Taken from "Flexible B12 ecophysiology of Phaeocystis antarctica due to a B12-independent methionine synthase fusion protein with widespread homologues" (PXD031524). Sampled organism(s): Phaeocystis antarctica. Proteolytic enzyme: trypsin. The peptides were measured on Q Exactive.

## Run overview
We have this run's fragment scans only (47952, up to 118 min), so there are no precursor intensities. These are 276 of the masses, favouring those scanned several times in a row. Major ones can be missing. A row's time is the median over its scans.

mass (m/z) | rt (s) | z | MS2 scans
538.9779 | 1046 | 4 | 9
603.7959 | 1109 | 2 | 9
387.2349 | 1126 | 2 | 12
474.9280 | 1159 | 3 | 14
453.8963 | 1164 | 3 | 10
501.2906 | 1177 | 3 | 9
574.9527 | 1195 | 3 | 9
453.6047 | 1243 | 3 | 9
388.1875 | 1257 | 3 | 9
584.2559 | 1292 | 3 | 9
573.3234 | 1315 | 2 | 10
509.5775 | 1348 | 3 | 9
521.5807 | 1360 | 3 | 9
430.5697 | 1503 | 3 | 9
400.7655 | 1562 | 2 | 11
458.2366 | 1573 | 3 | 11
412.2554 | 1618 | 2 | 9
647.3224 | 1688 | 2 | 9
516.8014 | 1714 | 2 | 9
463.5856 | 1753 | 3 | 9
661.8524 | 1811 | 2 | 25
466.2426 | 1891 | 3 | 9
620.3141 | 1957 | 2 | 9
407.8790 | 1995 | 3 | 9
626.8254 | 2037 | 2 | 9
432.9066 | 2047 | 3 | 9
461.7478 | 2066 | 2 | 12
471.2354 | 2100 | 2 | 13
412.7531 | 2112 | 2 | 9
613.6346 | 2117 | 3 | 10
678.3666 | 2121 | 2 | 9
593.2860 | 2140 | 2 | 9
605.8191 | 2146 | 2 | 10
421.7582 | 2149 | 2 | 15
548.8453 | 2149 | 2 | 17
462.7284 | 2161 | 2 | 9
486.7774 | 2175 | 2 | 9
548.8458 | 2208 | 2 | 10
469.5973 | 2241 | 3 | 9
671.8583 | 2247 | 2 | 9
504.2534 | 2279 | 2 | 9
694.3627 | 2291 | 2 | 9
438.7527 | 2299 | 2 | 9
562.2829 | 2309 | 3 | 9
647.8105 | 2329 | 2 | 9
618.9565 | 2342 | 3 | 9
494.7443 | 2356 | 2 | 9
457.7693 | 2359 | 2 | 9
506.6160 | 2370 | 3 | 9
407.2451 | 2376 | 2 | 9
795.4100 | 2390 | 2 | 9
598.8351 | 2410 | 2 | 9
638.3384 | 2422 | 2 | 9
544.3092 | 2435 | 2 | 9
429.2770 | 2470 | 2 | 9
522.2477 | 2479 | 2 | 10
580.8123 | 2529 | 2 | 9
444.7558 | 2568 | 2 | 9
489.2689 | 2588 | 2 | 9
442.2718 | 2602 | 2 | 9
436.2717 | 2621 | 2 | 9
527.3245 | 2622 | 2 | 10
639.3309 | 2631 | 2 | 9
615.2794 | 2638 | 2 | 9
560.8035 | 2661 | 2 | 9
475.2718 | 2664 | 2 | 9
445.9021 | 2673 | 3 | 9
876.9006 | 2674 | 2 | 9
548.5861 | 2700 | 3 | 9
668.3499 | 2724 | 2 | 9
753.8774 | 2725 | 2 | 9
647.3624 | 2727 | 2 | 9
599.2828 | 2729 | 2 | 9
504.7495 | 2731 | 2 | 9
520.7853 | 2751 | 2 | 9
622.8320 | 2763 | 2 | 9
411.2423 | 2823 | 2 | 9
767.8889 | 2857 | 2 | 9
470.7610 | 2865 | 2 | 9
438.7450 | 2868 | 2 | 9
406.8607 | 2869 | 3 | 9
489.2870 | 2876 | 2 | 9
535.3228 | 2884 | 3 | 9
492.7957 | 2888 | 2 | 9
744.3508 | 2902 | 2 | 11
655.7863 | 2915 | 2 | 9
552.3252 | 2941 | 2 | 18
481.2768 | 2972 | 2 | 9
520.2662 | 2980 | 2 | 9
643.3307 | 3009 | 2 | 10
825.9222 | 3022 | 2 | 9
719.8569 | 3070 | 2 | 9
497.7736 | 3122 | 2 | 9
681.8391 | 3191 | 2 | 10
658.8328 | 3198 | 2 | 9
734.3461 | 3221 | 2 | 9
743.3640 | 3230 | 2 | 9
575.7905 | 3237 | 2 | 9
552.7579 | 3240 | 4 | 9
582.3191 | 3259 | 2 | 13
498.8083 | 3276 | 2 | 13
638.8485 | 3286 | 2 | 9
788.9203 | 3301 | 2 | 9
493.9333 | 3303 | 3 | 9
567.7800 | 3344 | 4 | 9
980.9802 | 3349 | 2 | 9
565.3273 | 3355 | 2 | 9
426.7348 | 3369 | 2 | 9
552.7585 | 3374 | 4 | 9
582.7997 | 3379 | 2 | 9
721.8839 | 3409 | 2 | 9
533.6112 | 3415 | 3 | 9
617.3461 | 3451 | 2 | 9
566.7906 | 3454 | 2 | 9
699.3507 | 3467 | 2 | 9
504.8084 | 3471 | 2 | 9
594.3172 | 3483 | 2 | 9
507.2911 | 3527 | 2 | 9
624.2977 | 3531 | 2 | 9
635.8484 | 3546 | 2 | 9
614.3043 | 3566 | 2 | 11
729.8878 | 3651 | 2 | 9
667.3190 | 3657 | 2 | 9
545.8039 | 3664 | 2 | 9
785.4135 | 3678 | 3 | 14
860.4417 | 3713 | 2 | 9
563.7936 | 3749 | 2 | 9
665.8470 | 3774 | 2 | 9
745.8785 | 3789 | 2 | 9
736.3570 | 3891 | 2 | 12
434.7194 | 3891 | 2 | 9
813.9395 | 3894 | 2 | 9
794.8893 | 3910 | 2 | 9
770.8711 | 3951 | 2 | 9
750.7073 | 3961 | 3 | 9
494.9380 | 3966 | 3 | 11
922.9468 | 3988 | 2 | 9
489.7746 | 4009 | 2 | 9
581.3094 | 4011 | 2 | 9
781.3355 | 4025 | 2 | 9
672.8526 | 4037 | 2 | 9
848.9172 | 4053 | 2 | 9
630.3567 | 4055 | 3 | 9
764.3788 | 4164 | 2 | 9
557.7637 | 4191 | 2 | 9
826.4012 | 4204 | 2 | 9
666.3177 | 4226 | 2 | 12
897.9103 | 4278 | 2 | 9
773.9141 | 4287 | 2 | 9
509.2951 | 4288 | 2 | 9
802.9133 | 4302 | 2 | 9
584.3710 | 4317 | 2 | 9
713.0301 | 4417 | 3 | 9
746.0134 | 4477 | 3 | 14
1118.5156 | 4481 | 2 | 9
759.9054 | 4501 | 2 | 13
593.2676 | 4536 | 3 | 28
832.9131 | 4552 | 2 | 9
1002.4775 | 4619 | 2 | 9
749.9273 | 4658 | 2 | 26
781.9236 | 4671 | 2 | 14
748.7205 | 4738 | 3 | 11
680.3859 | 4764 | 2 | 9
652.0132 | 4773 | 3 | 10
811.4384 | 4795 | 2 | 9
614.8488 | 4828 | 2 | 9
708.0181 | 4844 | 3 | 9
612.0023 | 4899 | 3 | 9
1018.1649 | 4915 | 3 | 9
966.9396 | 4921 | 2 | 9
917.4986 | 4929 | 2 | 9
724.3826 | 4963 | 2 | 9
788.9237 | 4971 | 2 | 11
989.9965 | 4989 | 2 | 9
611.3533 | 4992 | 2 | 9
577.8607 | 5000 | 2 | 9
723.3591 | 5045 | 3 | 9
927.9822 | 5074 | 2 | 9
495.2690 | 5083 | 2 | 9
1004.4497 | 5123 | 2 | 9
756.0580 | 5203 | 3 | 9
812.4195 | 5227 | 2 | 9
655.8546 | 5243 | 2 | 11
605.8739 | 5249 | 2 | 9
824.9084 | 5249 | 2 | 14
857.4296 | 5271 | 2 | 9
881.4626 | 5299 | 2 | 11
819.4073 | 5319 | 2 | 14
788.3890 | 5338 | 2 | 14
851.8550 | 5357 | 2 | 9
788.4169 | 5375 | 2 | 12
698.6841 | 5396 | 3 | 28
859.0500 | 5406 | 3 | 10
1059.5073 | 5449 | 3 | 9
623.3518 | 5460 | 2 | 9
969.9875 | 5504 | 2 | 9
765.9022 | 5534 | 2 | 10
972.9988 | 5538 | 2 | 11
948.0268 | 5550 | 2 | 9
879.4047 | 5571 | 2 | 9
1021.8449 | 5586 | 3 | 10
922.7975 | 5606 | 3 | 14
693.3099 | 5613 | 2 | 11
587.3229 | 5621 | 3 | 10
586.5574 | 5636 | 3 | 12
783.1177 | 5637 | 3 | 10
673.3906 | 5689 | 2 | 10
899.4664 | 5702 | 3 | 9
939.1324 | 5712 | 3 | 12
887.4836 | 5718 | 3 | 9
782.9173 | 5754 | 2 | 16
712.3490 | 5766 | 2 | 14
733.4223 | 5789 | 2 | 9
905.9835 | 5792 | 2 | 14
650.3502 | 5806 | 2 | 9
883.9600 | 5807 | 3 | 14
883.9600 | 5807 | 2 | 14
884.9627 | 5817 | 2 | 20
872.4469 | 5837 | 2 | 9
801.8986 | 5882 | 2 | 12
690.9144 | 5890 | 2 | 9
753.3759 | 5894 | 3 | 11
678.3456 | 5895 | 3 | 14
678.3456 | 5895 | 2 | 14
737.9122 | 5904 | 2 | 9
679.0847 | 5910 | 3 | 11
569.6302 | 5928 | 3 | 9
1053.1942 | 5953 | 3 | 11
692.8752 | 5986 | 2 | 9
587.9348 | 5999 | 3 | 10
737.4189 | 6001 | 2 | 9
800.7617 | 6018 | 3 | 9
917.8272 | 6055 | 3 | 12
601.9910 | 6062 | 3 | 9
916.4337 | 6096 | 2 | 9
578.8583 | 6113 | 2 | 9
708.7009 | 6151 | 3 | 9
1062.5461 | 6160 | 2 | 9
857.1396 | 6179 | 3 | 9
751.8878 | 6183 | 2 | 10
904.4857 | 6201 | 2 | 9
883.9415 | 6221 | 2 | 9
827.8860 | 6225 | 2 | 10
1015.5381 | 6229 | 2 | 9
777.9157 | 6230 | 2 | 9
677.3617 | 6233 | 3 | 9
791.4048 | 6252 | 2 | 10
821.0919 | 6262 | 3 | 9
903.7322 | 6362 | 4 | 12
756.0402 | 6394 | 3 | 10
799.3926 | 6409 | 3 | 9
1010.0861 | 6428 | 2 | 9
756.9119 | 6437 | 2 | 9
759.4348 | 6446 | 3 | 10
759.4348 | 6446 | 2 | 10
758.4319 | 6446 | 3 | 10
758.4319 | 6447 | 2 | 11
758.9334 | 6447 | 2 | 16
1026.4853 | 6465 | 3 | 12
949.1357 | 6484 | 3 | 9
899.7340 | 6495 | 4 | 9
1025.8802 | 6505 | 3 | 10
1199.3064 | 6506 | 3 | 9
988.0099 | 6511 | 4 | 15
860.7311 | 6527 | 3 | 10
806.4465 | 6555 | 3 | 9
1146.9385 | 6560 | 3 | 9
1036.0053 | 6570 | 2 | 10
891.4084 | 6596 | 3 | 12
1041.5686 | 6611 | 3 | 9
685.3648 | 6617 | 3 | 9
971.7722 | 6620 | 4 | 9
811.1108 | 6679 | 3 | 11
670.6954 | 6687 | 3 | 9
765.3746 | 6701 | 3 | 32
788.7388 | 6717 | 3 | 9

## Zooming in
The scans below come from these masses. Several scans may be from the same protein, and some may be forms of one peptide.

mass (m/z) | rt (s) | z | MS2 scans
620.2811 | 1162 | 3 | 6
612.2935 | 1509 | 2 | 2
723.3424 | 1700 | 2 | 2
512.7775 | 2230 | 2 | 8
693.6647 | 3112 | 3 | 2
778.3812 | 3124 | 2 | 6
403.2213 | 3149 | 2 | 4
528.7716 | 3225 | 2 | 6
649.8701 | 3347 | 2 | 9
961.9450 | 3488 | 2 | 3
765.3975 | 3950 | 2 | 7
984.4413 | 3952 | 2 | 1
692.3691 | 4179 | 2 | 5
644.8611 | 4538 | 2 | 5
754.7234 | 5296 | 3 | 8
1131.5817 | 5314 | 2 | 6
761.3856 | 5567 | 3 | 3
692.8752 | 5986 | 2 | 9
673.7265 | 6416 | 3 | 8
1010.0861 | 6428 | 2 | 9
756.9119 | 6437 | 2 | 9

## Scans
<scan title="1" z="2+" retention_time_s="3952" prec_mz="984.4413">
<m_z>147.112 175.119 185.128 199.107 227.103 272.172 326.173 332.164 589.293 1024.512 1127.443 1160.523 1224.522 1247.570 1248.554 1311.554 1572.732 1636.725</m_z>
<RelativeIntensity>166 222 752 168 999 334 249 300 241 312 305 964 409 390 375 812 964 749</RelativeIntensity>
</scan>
Suggested sequence: LAM[Oxidation]PEVSPEM[Oxidation]FDEGLDR
Match confidence: probable
Other candidates: none close
Peaks accounted for: y1 (175.119), b2 (185.128), int PE-28 (199.107), int PE (227.103), int PEV (326.173), b3 (332.164), y5 (589.293), y10-64 (1160.523), y10 (1224.522), y11 (1311.554), y14 (1636.725)

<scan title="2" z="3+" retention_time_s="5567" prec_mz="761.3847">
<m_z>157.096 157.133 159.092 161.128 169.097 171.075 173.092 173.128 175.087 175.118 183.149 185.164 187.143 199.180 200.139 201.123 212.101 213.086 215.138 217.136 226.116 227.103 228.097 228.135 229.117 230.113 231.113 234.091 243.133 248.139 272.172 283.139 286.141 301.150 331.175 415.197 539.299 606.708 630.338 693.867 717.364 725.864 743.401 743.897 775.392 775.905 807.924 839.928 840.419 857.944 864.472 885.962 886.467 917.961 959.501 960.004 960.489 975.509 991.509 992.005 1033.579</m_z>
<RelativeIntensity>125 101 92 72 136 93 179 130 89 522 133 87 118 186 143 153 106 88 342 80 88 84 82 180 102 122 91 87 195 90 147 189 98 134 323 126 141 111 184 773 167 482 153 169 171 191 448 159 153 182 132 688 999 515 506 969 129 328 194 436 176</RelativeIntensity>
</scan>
Suggested sequence: ATQFGVEVPM[Oxidation]EFGAFNIRPR
Match confidence: probable
Other candidates: none close
Peaks accounted for: b2 (173.092), y1 (175.118), y2 (272.172), b3-18 (283.139), int GVE (286.141), b3 (301.150), y9^2+ (539.299), y12-64^2+ (693.867), y12^2+ (725.864), y13-64^2+ (743.401), y13-64^2+ M+1 (743.897), y13^2+ (775.392), y14-64^2+ (807.924), y14^2+ (839.928), y16-64^2+ (885.962), y16-64^2+ M+1 (886.467), y16^2+ (917.961), y17-64^2+ (959.501), y17-64^2+ M+1 (960.004), y17^2+ (991.509), y17^2+ M+1 (992.005)

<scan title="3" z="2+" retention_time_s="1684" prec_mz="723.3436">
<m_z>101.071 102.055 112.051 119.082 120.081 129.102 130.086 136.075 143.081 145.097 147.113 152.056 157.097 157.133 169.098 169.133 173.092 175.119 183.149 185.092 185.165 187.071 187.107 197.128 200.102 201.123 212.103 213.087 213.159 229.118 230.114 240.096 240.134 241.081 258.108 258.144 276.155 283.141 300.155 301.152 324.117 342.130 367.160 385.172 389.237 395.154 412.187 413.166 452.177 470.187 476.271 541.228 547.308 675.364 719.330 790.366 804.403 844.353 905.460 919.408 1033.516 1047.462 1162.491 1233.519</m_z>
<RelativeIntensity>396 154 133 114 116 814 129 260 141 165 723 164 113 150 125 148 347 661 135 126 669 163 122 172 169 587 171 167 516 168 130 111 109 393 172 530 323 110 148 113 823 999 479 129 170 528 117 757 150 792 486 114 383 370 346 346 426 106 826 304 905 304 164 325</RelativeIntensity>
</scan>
Suggested sequence: VLADGAEAATGEADR
Match confidence: probable
Other candidates: none close
Peaks accounted for: Imm-E (102.055), y1 (175.119), a2 (185.165), b2 (213.159), y7 (719.330), y8 (790.366), y9 (919.408), y11 (1047.462), y12 (1162.491), y13 (1233.519)

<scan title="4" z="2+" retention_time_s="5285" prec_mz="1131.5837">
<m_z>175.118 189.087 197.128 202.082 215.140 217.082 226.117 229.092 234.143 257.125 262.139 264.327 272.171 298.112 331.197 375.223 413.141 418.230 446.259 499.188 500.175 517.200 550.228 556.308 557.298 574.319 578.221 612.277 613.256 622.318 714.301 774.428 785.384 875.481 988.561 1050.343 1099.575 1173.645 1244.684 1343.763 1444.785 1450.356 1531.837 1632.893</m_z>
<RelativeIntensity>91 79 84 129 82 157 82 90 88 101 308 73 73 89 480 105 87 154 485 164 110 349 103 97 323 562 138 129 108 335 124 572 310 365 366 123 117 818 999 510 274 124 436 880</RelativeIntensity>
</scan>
Suggested sequence: SNNNSITSTVAGQITSIQALDK
Match confidence: confident
Other candidates: none close
Peaks accounted for: int TS (189.087), int IT-18 (197.128), b2 (202.082), int IT (215.140), int NN (229.092), int AGQ (257.125), y2 (262.139), b3-18 (298.112), y3 (375.223), b4-17 (413.141), y4 (446.259), b5-18 (499.188), b5-17 (500.175), b5 (517.200), y5-18 (556.308), y5-17 (557.298), y5 (574.319), b6-18 (612.277), b6-17 (613.256), b7-17 (714.301), y7 (774.428), y8 (875.481), y9 (988.561), y11 (1173.645), y12 (1244.684), y15 (1531.837)

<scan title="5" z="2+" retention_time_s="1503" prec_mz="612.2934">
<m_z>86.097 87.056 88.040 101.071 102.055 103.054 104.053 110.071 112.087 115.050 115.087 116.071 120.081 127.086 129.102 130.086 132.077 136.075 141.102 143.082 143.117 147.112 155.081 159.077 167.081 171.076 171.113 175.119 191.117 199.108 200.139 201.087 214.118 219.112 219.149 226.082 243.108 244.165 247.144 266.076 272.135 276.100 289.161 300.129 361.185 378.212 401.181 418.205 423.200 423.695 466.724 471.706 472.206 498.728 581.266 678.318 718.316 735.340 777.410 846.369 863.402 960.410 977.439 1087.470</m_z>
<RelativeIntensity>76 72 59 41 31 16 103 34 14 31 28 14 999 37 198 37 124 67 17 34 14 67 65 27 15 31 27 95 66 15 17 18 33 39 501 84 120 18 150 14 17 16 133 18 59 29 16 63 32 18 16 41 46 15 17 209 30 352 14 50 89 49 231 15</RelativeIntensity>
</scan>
Suggested sequence: FVNQGPYENR
Match confidence: confident
Other candidates: none close
Peaks accounted for: Imm-N (87.056), Imm-Q (101.071), Imm-E (102.055), Imm-R-17 (112.087), Imm-F (120.081), int GP-28 (127.086), Imm-Y (136.075), int GP (155.081), y1 (175.119), int VN (214.118), a2 (219.149), int NQ (243.108), b2 (247.144), y2-17 (272.135), y2 (289.161), int NQG (300.129), b3 (361.185), y3-17 (401.181), y3 (418.205), y7-18^2+ (423.200), y7-17^2+ (423.695), y4 (581.266), y5 (678.318), y6-17 (718.316), y6 (735.340), y7-17 (846.369), y7 (863.402), y8-17 (960.410), y8 (977.439)

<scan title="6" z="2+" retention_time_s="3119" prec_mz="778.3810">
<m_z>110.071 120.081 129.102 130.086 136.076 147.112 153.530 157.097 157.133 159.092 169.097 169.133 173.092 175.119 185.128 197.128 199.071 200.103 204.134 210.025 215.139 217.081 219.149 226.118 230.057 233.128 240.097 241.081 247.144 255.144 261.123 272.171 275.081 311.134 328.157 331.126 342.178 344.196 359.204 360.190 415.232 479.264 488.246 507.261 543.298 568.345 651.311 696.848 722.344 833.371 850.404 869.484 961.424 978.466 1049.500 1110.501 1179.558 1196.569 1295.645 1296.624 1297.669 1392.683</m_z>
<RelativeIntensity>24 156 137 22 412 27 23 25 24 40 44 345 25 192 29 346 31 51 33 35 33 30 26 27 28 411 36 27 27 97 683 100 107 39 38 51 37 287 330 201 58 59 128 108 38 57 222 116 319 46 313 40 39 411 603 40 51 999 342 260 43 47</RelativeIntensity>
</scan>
Suggested sequence: YPVFAQQAYESPR
Match confidence: confident
Other candidates: none close
Peaks accounted for: Imm-F (120.081), Imm-Y (136.076), int PV-28 (169.133), y1 (175.119), int PV (197.128), int ES-18 (199.071), int AQ (200.103), int ES (217.081), int VF-28 (219.149), a2 (233.128), int VF (247.144), y2-17 (255.144), b2 (261.123), y2 (272.171), b3-18 (342.178), int PVF (344.196), y3 (359.204), b3 (360.190), int PVFA (415.232), a4 (479.264), y4 (488.246), b4 (507.261), y5 (651.311), y12^2+ (696.848), y6 (722.344), y7-17 (833.371), y7 (850.404), y8 (978.466), y9 (1049.500), y10 (1196.569), y11 (1295.645), y12 (1392.683)

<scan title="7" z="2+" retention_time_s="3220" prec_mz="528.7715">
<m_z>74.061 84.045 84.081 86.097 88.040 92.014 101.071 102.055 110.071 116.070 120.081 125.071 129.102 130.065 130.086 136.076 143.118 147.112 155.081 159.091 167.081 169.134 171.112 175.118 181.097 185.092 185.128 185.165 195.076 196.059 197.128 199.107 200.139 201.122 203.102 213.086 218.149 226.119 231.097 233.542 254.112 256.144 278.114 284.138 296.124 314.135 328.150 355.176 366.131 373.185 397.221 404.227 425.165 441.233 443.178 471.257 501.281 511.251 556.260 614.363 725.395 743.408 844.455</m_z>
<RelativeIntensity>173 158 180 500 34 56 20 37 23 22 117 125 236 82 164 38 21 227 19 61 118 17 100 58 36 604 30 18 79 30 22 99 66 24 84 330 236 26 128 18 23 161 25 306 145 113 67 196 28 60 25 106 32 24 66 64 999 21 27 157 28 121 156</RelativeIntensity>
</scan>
Suggested sequence: DPTEIPWAK
Match confidence: confident
Other candidates: none close
Peaks accounted for: Imm-T (74.061), Imm-E-18 (84.045), Imm-K-17 (84.081), Imm-L/I (86.097), a1 (88.040), Imm-E (102.055), y1-18 (129.102), y1-17 (130.086), y1 (147.112), Imm-W (159.091), int PT-28 (171.112), int PT-18 (181.097), a2 (185.092), b2-18 (195.076), int PT (199.107), y2-18 (200.139), y2-17 (201.122), int TE-28 (203.102), b2 (213.086), y2 (218.149), int TE (231.097), int PW-28 (256.144), int PW (284.138), b3-18 (296.124), b3 (314.135), int PTE (328.150), int PWA (355.176), int IPW (397.221), y3 (404.227), b4-18 (425.165), int PTEI (441.233), b4 (443.178), y8^2+ (471.257), y4 (501.281), b5 (556.260), y5 (614.363), y6-18 (725.395), y6 (743.408), y7 (844.455)

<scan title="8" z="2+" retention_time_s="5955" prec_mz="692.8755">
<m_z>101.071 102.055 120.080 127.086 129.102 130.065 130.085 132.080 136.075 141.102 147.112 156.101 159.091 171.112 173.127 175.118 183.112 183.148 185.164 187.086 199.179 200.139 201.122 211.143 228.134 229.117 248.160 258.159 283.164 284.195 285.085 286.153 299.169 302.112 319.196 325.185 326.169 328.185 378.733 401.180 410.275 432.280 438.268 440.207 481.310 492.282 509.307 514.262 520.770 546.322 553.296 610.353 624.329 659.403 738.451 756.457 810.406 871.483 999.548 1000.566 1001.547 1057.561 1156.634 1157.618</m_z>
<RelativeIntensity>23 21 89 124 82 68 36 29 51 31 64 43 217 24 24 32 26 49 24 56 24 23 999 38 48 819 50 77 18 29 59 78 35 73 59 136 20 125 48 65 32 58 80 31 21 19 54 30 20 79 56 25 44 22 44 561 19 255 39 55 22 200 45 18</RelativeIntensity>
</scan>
Suggested sequence: DIVWDPLNLATK
Match confidence: confident
Other candidates: none close
Peaks accounted for: y1-18 (129.102), y1-17 (130.085), y1 (147.112), Imm-W (159.091), int PL-28 (183.148), int LN-28 (200.139), a2 (201.122), int PL (211.143), int LN (228.134), b2 (229.117), y2 (248.160), int VW-28 (258.159), int VW (286.153), int NLA (299.169), int WD (302.112), y3 (319.196), int PLN (325.185), int DPL (326.169), b3 (328.185), y7^2+ (378.733), int VWD (401.180), y4 (432.280), int PLNL (438.268), int PLNLA (509.307), b4 (514.262), y9-17^2+ (520.770), y5 (546.322), int PLNLAT (610.353), y6 (659.403), y7-18 (738.451), y7 (756.457), y8 (871.483), y9 (1057.561), y10 (1156.634)

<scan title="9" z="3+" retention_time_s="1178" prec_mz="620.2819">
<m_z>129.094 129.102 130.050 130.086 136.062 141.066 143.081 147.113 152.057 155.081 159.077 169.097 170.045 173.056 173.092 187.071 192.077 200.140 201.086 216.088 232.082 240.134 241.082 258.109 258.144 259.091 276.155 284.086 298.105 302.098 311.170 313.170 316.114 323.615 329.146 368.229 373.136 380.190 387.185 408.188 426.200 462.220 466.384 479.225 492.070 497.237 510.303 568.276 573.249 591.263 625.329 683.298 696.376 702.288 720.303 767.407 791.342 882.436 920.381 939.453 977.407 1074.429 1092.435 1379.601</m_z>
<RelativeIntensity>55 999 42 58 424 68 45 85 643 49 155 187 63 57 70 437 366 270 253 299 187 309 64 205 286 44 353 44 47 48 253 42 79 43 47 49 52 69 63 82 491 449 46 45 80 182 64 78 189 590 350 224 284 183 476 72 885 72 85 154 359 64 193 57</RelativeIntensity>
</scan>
Suggested sequence: AKPAAADAADGEAEEGEEK
Match confidence: confident
Other candidates: none close
Peaks accounted for: y1-18 (129.102), y1-17 (130.086), int AA (143.081), y1 (147.113), int AD-28 (159.077), int PA (169.097), int DG (173.056), int EA-28 (173.092), int AD (187.071), b2 (200.140), int EA (201.086), int PAA (240.134), int EE-18 (241.082), int AAD (258.109), y2-18 (258.144), int EE (259.091), y2 (276.155), int DGE-18 (284.086), int EEG-18 (298.105), int DGE (302.098), int PAAA (311.170), b7^2+ (313.170), int EEG (316.114), int AAAD (329.146), b4 (368.229), int DAAD (373.136), y3-18 (387.185), int PAAAD (426.200), y4 (462.220), int PAAADA (497.237), b6 (510.303), y5-18 (573.249), y5 (591.263), b7 (625.329), b8 (696.376), y6-18 (702.288), y6 (720.303), b9 (767.407), y7 (791.342), b10 (882.436), y8 (920.381), b11 (939.453), y9 (977.407), y10-18 (1074.429), y10 (1092.435), b15-18 (1379.601)

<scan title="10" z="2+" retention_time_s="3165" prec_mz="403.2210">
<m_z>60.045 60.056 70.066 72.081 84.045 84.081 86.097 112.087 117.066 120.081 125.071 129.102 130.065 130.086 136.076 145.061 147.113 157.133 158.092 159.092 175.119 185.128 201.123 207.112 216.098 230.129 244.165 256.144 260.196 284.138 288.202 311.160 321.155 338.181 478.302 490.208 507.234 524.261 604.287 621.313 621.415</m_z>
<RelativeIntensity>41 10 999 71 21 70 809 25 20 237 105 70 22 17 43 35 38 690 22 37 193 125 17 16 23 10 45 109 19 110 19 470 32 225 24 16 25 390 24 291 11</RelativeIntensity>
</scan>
Suggested sequence: unidentified

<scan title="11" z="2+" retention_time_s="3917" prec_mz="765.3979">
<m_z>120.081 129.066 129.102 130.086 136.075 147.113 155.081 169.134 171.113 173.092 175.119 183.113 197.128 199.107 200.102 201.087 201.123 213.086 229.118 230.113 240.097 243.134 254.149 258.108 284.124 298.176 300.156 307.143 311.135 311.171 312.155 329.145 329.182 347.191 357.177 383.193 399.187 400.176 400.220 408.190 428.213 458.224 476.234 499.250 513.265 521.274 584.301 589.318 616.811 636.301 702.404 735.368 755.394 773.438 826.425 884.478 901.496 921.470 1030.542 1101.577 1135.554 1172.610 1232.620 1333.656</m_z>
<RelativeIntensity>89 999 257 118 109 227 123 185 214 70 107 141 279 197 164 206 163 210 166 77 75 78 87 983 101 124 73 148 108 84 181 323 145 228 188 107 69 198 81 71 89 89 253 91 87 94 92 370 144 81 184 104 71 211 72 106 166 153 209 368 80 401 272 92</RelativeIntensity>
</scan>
Suggested sequence: VPTPDVSVVDLTC[Carbamidomethyl]K
Match confidence: confident
Other candidates: none close
Peaks accounted for: y1-18 (129.102), y1-17 (130.086), y1 (147.113), a2 (169.134), b2 (197.128), b3 (298.176), y2 (307.143), y3 (408.190), y4 (521.274), y11^2+ (616.811), y5 (636.301), y6 (735.368), y8 (921.470), y10 (1135.554), y11 (1232.620), y12 (1333.656)

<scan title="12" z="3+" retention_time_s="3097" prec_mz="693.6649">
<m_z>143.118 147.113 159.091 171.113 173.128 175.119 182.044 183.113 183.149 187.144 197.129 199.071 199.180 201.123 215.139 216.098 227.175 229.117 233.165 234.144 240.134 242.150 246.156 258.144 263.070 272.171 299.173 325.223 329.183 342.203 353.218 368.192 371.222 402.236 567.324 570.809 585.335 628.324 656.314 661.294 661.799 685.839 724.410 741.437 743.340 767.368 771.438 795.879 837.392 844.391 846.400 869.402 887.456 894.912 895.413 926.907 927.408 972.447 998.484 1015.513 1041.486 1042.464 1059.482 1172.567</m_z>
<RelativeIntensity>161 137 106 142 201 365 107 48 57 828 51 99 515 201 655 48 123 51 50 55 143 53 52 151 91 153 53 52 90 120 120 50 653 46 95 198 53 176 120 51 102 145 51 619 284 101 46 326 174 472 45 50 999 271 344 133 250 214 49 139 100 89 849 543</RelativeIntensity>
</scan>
Suggested sequence: LIDM[Oxidation]GYDDVANDPEALRR
Match confidence: confident
Other candidates: none close
Peaks accounted for: y1 (175.119), a2 (199.180), b2 (227.175), b3 (342.203), y6^2+ (371.222), int PEALR (567.324), y10^2+ (570.809), y11^2+ (628.324), y12^2+ (685.839), y6-17 (724.410), y6 (741.437), y13^2+ (767.368), y14^2+ (795.879), y15-64^2+ (837.392), y15^2+ (869.402), y16-64^2+ (894.912), y16-64^2+ M+1 (895.413), y16^2+ (926.907), y16^2+ M+1 (927.408)

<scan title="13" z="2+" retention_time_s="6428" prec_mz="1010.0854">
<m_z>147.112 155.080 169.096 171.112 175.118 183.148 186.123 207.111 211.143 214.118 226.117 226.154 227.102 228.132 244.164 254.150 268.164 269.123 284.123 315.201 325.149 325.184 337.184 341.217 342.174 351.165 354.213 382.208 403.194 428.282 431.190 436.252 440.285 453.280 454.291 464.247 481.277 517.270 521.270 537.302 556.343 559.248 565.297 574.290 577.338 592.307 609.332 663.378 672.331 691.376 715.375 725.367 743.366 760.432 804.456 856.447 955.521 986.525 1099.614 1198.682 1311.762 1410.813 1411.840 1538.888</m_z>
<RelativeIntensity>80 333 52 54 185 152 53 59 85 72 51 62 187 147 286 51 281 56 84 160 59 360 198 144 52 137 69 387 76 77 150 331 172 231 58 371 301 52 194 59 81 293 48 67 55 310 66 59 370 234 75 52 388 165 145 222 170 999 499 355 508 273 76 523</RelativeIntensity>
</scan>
Suggested sequence: GPLNVGAVLVLPEGFQLAPK
Match confidence: confident
Other candidates: none close
Peaks accounted for: y1 (147.112), b2 (155.080), int AP (169.096), int AV (171.112), int PL-28 (183.148), int NV-28 (186.123), int PL (211.143), int NV (214.118), y2-18 (226.154), int PE (227.102), int LN (228.132), y2 (244.164), b3 (268.164), int PEG (284.123), y3 (315.201), int PLN (325.184), int GAVL (341.217), int NVGA (342.174), a4 (354.213), b4 (382.208), y4 (428.282), int PEGF (431.190), a5 (453.280), b5-17 (464.247), b5 (481.277), b6-17 (521.270), y5 (556.343), int PEGFQ (559.248), b7-17 (592.307), b7 (609.332), int PEGFQL (672.331), b8-17 (691.376), y7 (760.432), b9-17 (804.456), y9 (986.525), y10 (1099.614), y11 (1198.682), y12 (1311.762), y15 (1538.888)

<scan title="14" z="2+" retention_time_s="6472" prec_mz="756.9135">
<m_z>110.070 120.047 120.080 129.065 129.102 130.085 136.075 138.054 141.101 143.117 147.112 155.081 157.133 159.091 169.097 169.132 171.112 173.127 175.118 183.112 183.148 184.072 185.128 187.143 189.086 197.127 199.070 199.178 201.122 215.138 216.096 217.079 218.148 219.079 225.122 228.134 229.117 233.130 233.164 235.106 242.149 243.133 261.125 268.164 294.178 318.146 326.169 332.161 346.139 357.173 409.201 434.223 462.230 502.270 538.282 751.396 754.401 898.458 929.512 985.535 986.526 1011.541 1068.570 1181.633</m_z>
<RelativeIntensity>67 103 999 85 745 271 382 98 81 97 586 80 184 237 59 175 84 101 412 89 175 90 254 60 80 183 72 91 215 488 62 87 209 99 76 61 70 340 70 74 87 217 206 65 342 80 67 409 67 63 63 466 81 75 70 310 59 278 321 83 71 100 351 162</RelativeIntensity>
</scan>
Suggested sequence: LAM[Oxidation]IGIFGFLAESK
Match confidence: confident
Other candidates: none close
Peaks accounted for: Imm-F (120.080), y1-18 (129.102), y1-17 (130.085), y1 (147.112), a2 (157.133), b2 (185.128), b3-64 (268.164), int M[Oxidation]IG (318.146), b3 (332.161), y4 (434.223), b5 (502.270), y7 (751.396), y8 (898.458), y9 (1011.541), y10 (1068.570), y11 (1181.633)

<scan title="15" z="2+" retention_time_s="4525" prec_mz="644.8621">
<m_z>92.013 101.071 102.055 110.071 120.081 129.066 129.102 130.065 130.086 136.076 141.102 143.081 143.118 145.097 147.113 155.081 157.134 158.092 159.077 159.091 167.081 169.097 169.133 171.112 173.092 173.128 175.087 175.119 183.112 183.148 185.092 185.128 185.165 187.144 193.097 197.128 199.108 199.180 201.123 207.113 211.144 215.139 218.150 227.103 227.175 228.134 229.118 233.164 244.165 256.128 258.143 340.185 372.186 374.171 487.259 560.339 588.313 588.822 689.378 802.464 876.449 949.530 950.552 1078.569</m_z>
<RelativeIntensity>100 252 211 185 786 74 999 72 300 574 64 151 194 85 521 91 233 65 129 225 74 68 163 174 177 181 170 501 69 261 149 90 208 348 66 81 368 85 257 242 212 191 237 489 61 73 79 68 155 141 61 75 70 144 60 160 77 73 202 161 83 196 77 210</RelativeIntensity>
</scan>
Suggested sequence: LPEFIEATGIAK
Match confidence: confident
Other candidates: none close
Peaks accounted for: Imm-E (102.055), Imm-F (120.081), y1-18 (129.102), y1-17 (130.086), y1 (147.113), a2 (183.148), y2-17 (201.123), b2 (211.144), y2 (218.150), b3 (340.185), int PEF (374.171), b4 (487.259), y6 (560.339), y11^2+ (588.313), y7 (689.378), y8 (802.464), y9 (949.530), y10 (1078.569)

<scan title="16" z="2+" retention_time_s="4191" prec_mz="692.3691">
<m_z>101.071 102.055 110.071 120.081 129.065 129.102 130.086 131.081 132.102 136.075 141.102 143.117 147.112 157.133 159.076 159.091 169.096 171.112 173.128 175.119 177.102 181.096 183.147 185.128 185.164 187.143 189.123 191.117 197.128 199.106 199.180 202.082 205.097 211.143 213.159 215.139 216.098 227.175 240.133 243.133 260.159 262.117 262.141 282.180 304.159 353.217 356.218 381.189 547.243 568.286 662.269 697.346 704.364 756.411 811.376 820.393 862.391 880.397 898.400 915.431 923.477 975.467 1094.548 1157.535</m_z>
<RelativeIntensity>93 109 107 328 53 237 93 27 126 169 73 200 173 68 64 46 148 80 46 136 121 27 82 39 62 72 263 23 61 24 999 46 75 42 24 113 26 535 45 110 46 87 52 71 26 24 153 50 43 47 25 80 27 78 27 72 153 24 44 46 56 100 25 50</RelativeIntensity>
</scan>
Suggested sequence: LLELAM[Oxidation]HVNSAGL
Match confidence: confident
Other candidates: none close
Peaks accounted for: Imm-E (102.055), Imm-H (110.071), y1 (132.102), y2-18 (171.112), y2 (189.123), a2 (199.180), int SAG (216.098), b2 (227.175), y3 (260.159), b3 (356.218), y9-17 (898.400), y9 (915.431)

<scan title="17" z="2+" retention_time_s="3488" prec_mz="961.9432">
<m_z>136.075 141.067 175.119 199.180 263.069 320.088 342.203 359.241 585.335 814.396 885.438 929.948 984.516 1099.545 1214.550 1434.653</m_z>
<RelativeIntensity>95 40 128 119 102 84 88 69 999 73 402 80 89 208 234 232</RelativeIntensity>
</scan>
Compared with scan 12, this peptide measures about 156.10 Da lighter. Shared peaks include scan 12's b3 and y1. Moved by the same mass: that scan's y6 to 585.335 (y5 here).
Suggested sequence: LIDM[Oxidation]GYDDVANDPEALR
Match confidence: confident
Other candidates: none close
Peaks accounted for: Imm-Y (136.075), y1 (175.119), a2 (199.180), int DM[Oxidation] (263.069), int DM[Oxidation]G (320.088), b3 (342.203), y3 (359.241), y5 (585.335), y7 (814.396), y8 (885.438), precursor-64^2+ (929.948), y9 (984.516), y10 (1099.545), y11 (1214.550), y13 (1434.653)

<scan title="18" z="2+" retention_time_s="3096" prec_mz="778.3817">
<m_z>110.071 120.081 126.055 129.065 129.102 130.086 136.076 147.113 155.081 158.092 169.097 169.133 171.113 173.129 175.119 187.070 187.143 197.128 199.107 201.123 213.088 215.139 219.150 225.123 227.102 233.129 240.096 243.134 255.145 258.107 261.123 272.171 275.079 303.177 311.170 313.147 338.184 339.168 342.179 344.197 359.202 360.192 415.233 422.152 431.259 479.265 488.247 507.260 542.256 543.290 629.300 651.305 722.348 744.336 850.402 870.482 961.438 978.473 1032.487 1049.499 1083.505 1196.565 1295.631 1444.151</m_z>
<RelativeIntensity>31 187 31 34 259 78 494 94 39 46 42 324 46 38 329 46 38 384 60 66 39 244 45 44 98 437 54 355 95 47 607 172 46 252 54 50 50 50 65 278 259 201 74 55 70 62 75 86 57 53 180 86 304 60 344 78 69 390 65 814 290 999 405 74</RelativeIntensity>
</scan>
The same precursor as scan 6 and at about the same time. The peaks in common include that scan's y4, y5, y6, y7, y8, y9, y10 and y11.
Suggested sequence: YPVFAQQAYESPR
Match confidence: confident
Other candidates: none close
Peaks accounted for: Imm-F (120.081), Imm-Y (136.076), y1-17 (158.092), int PV-28 (169.133), y1 (175.119), int PV (197.128), a2 (233.129), y2-17 (255.145), b2 (261.123), y2 (272.171), b3-18 (342.179), int PVF (344.197), y3 (359.202), b3 (360.192), int PVFA (415.233), a4 (479.265), y4 (488.247), b4 (507.260), int PVFAQ (543.290), y5 (651.305), y6 (722.348), y7 (850.402), y8-17 (961.438), y8 (978.473), y9-17 (1032.487), y9 (1049.499), y10 (1196.565), y11 (1295.631)

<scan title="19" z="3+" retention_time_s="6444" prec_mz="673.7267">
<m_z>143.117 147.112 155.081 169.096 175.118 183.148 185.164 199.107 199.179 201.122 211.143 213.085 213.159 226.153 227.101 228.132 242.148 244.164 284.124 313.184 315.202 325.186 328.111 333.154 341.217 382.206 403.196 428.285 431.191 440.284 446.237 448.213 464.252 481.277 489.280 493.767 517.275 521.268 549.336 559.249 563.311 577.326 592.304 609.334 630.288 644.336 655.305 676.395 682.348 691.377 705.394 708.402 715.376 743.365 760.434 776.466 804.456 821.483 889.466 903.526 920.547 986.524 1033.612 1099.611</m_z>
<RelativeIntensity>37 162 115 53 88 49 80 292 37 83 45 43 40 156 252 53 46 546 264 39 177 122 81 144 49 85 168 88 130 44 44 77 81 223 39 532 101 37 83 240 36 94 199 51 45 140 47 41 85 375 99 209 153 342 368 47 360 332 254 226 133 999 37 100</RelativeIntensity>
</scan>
Same neutral mass as scan 13, at another charge and at about the same time. The peaks in common include that scan's b7, y1, y2, y3, y4, y7, y9 and y10.
Suggested sequence: GPLNVGAVLVLPEGFQLAPK
Match confidence: confident
Other candidates: none close
Peaks accounted for: y1 (147.112), b2 (155.081), int AP (169.096), int PL-28 (183.148), int VL-28 (185.164), int PE-28 (199.107), int PL (211.143), int VL (213.159), y2-18 (226.153), int PE (227.101), int LN (228.132), int QL (242.148), y2 (244.164), int PEG (284.124), int QLA (313.184), y3 (315.202), int PLN (325.186), int GFQ (333.154), int GAVL (341.217), b4 (382.206), y4 (428.285), int PEGF (431.191), int GFQL (446.237), b5-17 (464.252), b5 (481.277), y9^2+ (493.767), b6-17 (521.268), int PEGFQ (559.249), b7-17 (592.304), b7 (609.334), b8-17 (691.377), b8 (708.402), y7 (760.434), b9-17 (804.456), b9 (821.483), y8 (889.466), b10-17 (903.526), b10 (920.547), y9 (986.524), y10 (1099.611)

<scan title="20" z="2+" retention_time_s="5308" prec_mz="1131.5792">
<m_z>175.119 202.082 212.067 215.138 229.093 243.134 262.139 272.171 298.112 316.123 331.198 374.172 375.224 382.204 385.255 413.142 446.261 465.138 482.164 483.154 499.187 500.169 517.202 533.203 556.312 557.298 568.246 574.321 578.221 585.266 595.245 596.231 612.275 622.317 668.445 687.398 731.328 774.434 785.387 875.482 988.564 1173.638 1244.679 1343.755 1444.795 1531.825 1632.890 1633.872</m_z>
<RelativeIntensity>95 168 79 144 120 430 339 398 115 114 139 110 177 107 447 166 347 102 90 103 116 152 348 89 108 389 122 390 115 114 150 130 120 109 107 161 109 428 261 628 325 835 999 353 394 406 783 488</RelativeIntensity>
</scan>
The same precursor as scan 4 and at about the same time. Recurring here: that scan's y4, y5, y7, y8, y9, y11, y12 and y15.
Suggested sequence: SNNNSITSTVAGQITSIQALDK
Match confidence: confident
Other candidates: none close
Peaks accounted for: b2 (202.082), int IT (215.138), int NN (229.093), y2 (262.139), b3-18 (298.112), b3 (316.123), y3 (375.224), b4-17 (413.142), y4 (446.261), b5-18 (499.187), b5-17 (500.169), b5 (517.202), y5-18 (556.312), y5-17 (557.298), y5 (574.321), b6-18 (612.275), y6 (687.398), b7 (731.328), y7 (774.434), y8 (875.482), y9 (988.564), y11 (1173.638), y12 (1244.679), y13 (1343.755), y14 (1444.795), y15 (1531.825), y16 (1632.890)

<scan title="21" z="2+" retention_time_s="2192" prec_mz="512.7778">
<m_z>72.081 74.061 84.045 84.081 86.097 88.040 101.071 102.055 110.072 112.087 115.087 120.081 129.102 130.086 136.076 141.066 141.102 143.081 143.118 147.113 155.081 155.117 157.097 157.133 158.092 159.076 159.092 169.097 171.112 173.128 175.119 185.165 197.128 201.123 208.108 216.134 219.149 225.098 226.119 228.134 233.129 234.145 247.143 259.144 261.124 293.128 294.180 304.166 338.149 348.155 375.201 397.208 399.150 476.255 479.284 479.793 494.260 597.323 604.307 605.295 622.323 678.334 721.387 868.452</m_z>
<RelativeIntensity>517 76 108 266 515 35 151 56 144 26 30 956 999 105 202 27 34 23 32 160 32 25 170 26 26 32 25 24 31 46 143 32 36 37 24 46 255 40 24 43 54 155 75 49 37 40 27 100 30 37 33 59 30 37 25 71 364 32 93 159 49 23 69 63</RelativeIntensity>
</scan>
Suggested sequence: GVFVQPYSK
Match confidence: confident
Other candidates: none close
Peaks accounted for: Imm-V (72.081), Imm-Q-17 (84.045), Imm-K-17 (84.081), Imm-Q (101.071), Imm-F (120.081), a2 (129.102), y1-17 (130.086), Imm-Y (136.076), y1 (147.113), b2 (157.097), y2-18 (216.134), int VF-28 (219.149), int QP (226.119), int VQ (228.134), int PY-28 (233.129), y2 (234.145), int VF (247.143), int PY (261.124), b3 (304.166), int PYS (348.155), int FVQ (375.201), y3 (397.208), y4-18 (476.255), y4 (494.260), y5-18 (604.307), y5-17 (605.295), y5 (622.323), y6 (721.387), y7 (868.452)

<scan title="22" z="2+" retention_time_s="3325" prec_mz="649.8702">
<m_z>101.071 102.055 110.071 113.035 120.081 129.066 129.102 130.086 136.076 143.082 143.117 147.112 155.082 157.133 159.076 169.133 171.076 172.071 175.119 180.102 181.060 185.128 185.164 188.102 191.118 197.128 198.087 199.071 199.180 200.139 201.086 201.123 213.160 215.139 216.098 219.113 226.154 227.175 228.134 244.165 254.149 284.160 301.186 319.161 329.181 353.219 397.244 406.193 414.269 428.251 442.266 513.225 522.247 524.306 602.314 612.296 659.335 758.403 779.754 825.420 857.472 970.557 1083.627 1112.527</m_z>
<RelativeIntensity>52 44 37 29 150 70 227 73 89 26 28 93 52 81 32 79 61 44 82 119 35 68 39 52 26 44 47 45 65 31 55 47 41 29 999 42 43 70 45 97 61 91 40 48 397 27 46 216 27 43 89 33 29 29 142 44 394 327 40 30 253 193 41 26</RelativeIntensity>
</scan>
Suggested sequence: TNILVVGPVSGDK
Match confidence: confident
Other candidates: none close
Peaks accounted for: y1-18 (129.102), y1-17 (130.086), y1 (147.112), int GP (155.082), int PV-28 (169.133), int LV-28 (185.164), a2 (188.102), int PV (197.128), b2-18 (198.087), b2-17 (199.071), int IL-28 (199.180), int NI-28 (200.139), int LV (213.160), b2 (216.098), int IL (227.175), int NI (228.134), int VGP (254.149), int PVS (284.160), a3 (301.186), y3 (319.161), b3 (329.181), int VVGP (353.219), y4 (406.193), a4 (414.269), b4 (442.266), b5-17 (524.306), y6 (602.314), y7 (659.335), y8 (758.403), y9 (857.472), y10 (970.557)

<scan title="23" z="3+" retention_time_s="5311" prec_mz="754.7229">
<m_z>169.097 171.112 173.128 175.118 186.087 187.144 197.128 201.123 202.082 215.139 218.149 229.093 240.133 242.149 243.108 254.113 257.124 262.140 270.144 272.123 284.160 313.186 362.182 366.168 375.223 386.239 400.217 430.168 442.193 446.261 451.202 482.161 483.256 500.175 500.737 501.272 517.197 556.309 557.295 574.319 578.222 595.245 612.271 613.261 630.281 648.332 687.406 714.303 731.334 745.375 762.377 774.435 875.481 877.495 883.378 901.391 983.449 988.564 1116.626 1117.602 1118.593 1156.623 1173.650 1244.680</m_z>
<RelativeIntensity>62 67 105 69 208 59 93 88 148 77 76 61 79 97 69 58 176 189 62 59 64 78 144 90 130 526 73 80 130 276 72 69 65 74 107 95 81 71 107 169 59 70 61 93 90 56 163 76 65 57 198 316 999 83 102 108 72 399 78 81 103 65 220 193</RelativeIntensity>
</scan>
Same neutral mass as scan 20, in a different charge state and at about the same time. Recurring here: that scan's y4, y5, y6, y7, y8, y9, y11 and y12.
Suggested sequence: SNNNSITSTVAGQITSIQALDK
Match confidence: confident
Other candidates: none close
Peaks accounted for: int VA (171.112), int SI-28 (173.128), int GQ (186.087), int IT-28 (187.144), int IT-18 (197.128), int SI (201.123), b2 (202.082), int IT (215.139), int NN (229.093), int QI (242.149), int AGQ (257.124), y2 (262.140), int IQA (313.186), y3 (375.223), int GQIT (400.217), b4 (430.168), y4 (446.261), b5-17 (500.175), b5 (517.197), y5-18 (556.309), y5-17 (557.295), y5 (574.319), b6-18 (612.271), b6-17 (613.261), b6 (630.281), y6 (687.406), b7-17 (714.303), b7 (731.334), y7 (774.435), y8 (875.481), b9-18 (901.391), y9 (988.564), y10 (1116.626), y11-17 (1156.623), y11 (1173.650), y12 (1244.680)

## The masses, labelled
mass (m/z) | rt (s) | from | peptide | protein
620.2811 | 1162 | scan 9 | AKPAAADAADGEAEEGEEK | PSP proline-rich domain-containing protein (A0A7S0F4P0)
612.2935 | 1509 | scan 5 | FVNQGPYENR | Vacuolar proton pump subunit B (A0A7S0E5A3)
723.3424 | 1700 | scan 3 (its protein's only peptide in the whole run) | VLADGAEAATGEADR | tryptophan--tRNA ligase (A0A7S0NBI9) (rests on one peptide)
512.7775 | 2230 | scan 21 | GVFVQPYSK | petA
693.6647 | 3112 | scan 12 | LIDM[Oxidation]GYDDVANDPEALRR | 2-isopropylmalate synthase (A0A7S0E825)
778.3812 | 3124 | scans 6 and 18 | YPVFAQQAYESPR | petA
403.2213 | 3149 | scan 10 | unknown | -
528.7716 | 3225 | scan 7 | DPTEIPWAK | Glyceraldehyde-3-phosphate dehydrogenase (A0A7S0EMD8)
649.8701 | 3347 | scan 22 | TNILVVGPVSGDK | petA
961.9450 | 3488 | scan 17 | LIDM[Oxidation]GYDDVANDPEALR | 2-isopropylmalate synthase (A0A7S0E825)
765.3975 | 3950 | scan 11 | VPTPDVSVVDLTC[Carbamidomethyl]K | Glyceraldehyde-3-phosphate dehydrogenase (A0A7S0EMD8)
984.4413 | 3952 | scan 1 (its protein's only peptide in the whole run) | LAM[Oxidation]PEVSPEM[Oxidation]FDEGLDR | Branched-chain-amino-acid transaminase (A0A7S0H6X8) (rests on one peptide)
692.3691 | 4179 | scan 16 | LLELAM[Oxidation]HVNSAGL | Glyceraldehyde-3-phosphate dehydrogenase (A0A7S0EMD8)
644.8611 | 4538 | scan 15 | LPEFIEATGIAK | PSP proline-rich domain-containing protein (A0A7S0F4P0)
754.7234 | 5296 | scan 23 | SNNNSITSTVAGQITSIQALDK | petA
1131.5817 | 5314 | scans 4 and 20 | SNNNSITSTVAGQITSIQALDK | petA
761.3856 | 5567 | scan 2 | ATQFGVEVPM[Oxidation]EFGAFNIRPR | Uncharacterized protein (A0A7S0F565)
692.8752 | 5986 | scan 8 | DIVWDPLNLATK | Light harvesting protein (A0A7S0ED18)
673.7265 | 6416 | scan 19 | GPLNVGAVLVLPEGFQLAPK | petA
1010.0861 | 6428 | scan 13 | GPLNVGAVLVLPEGFQLAPK | petA
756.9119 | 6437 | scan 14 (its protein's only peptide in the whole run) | LAM[Oxidation]IGIFGFLAESK | Chlorophyll a-b binding protein, chloroplastic (A0A7S0I5U4) (rests on one peptide)

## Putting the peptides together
- Scans 4, 6, 13, 18, 19, 20, 21, 22 and 23: 5 peptides of Cytochrome f (petA, G9FI52). These scans cover residues 30-42, 96-115, 128-136, 139-151 and 195-216 of its 313 residues.
- Scans 7, 11 and 16: 3 peptides of Glyceraldehyde-3-phosphate dehydrogenase (PANT1444_LOCUS10262, A0A7S0EMD8). These scans cover residues 102-110, 258-271 and 348-360 of its 360 residues.
- Scans 9 and 15: 2 peptides of PSP proline-rich domain-containing protein (PANT1444_LOCUS15632, A0A7S0F4P0). These scans cover residues 146-164 and 240-251 of its 605 residues.
- Scans 12 and 17: 2 peptides of 2-isopropylmalate synthase (PANT1444_LOCUS5133, A0A7S0E825). These scans cover residues 393-410 of its 612 residues.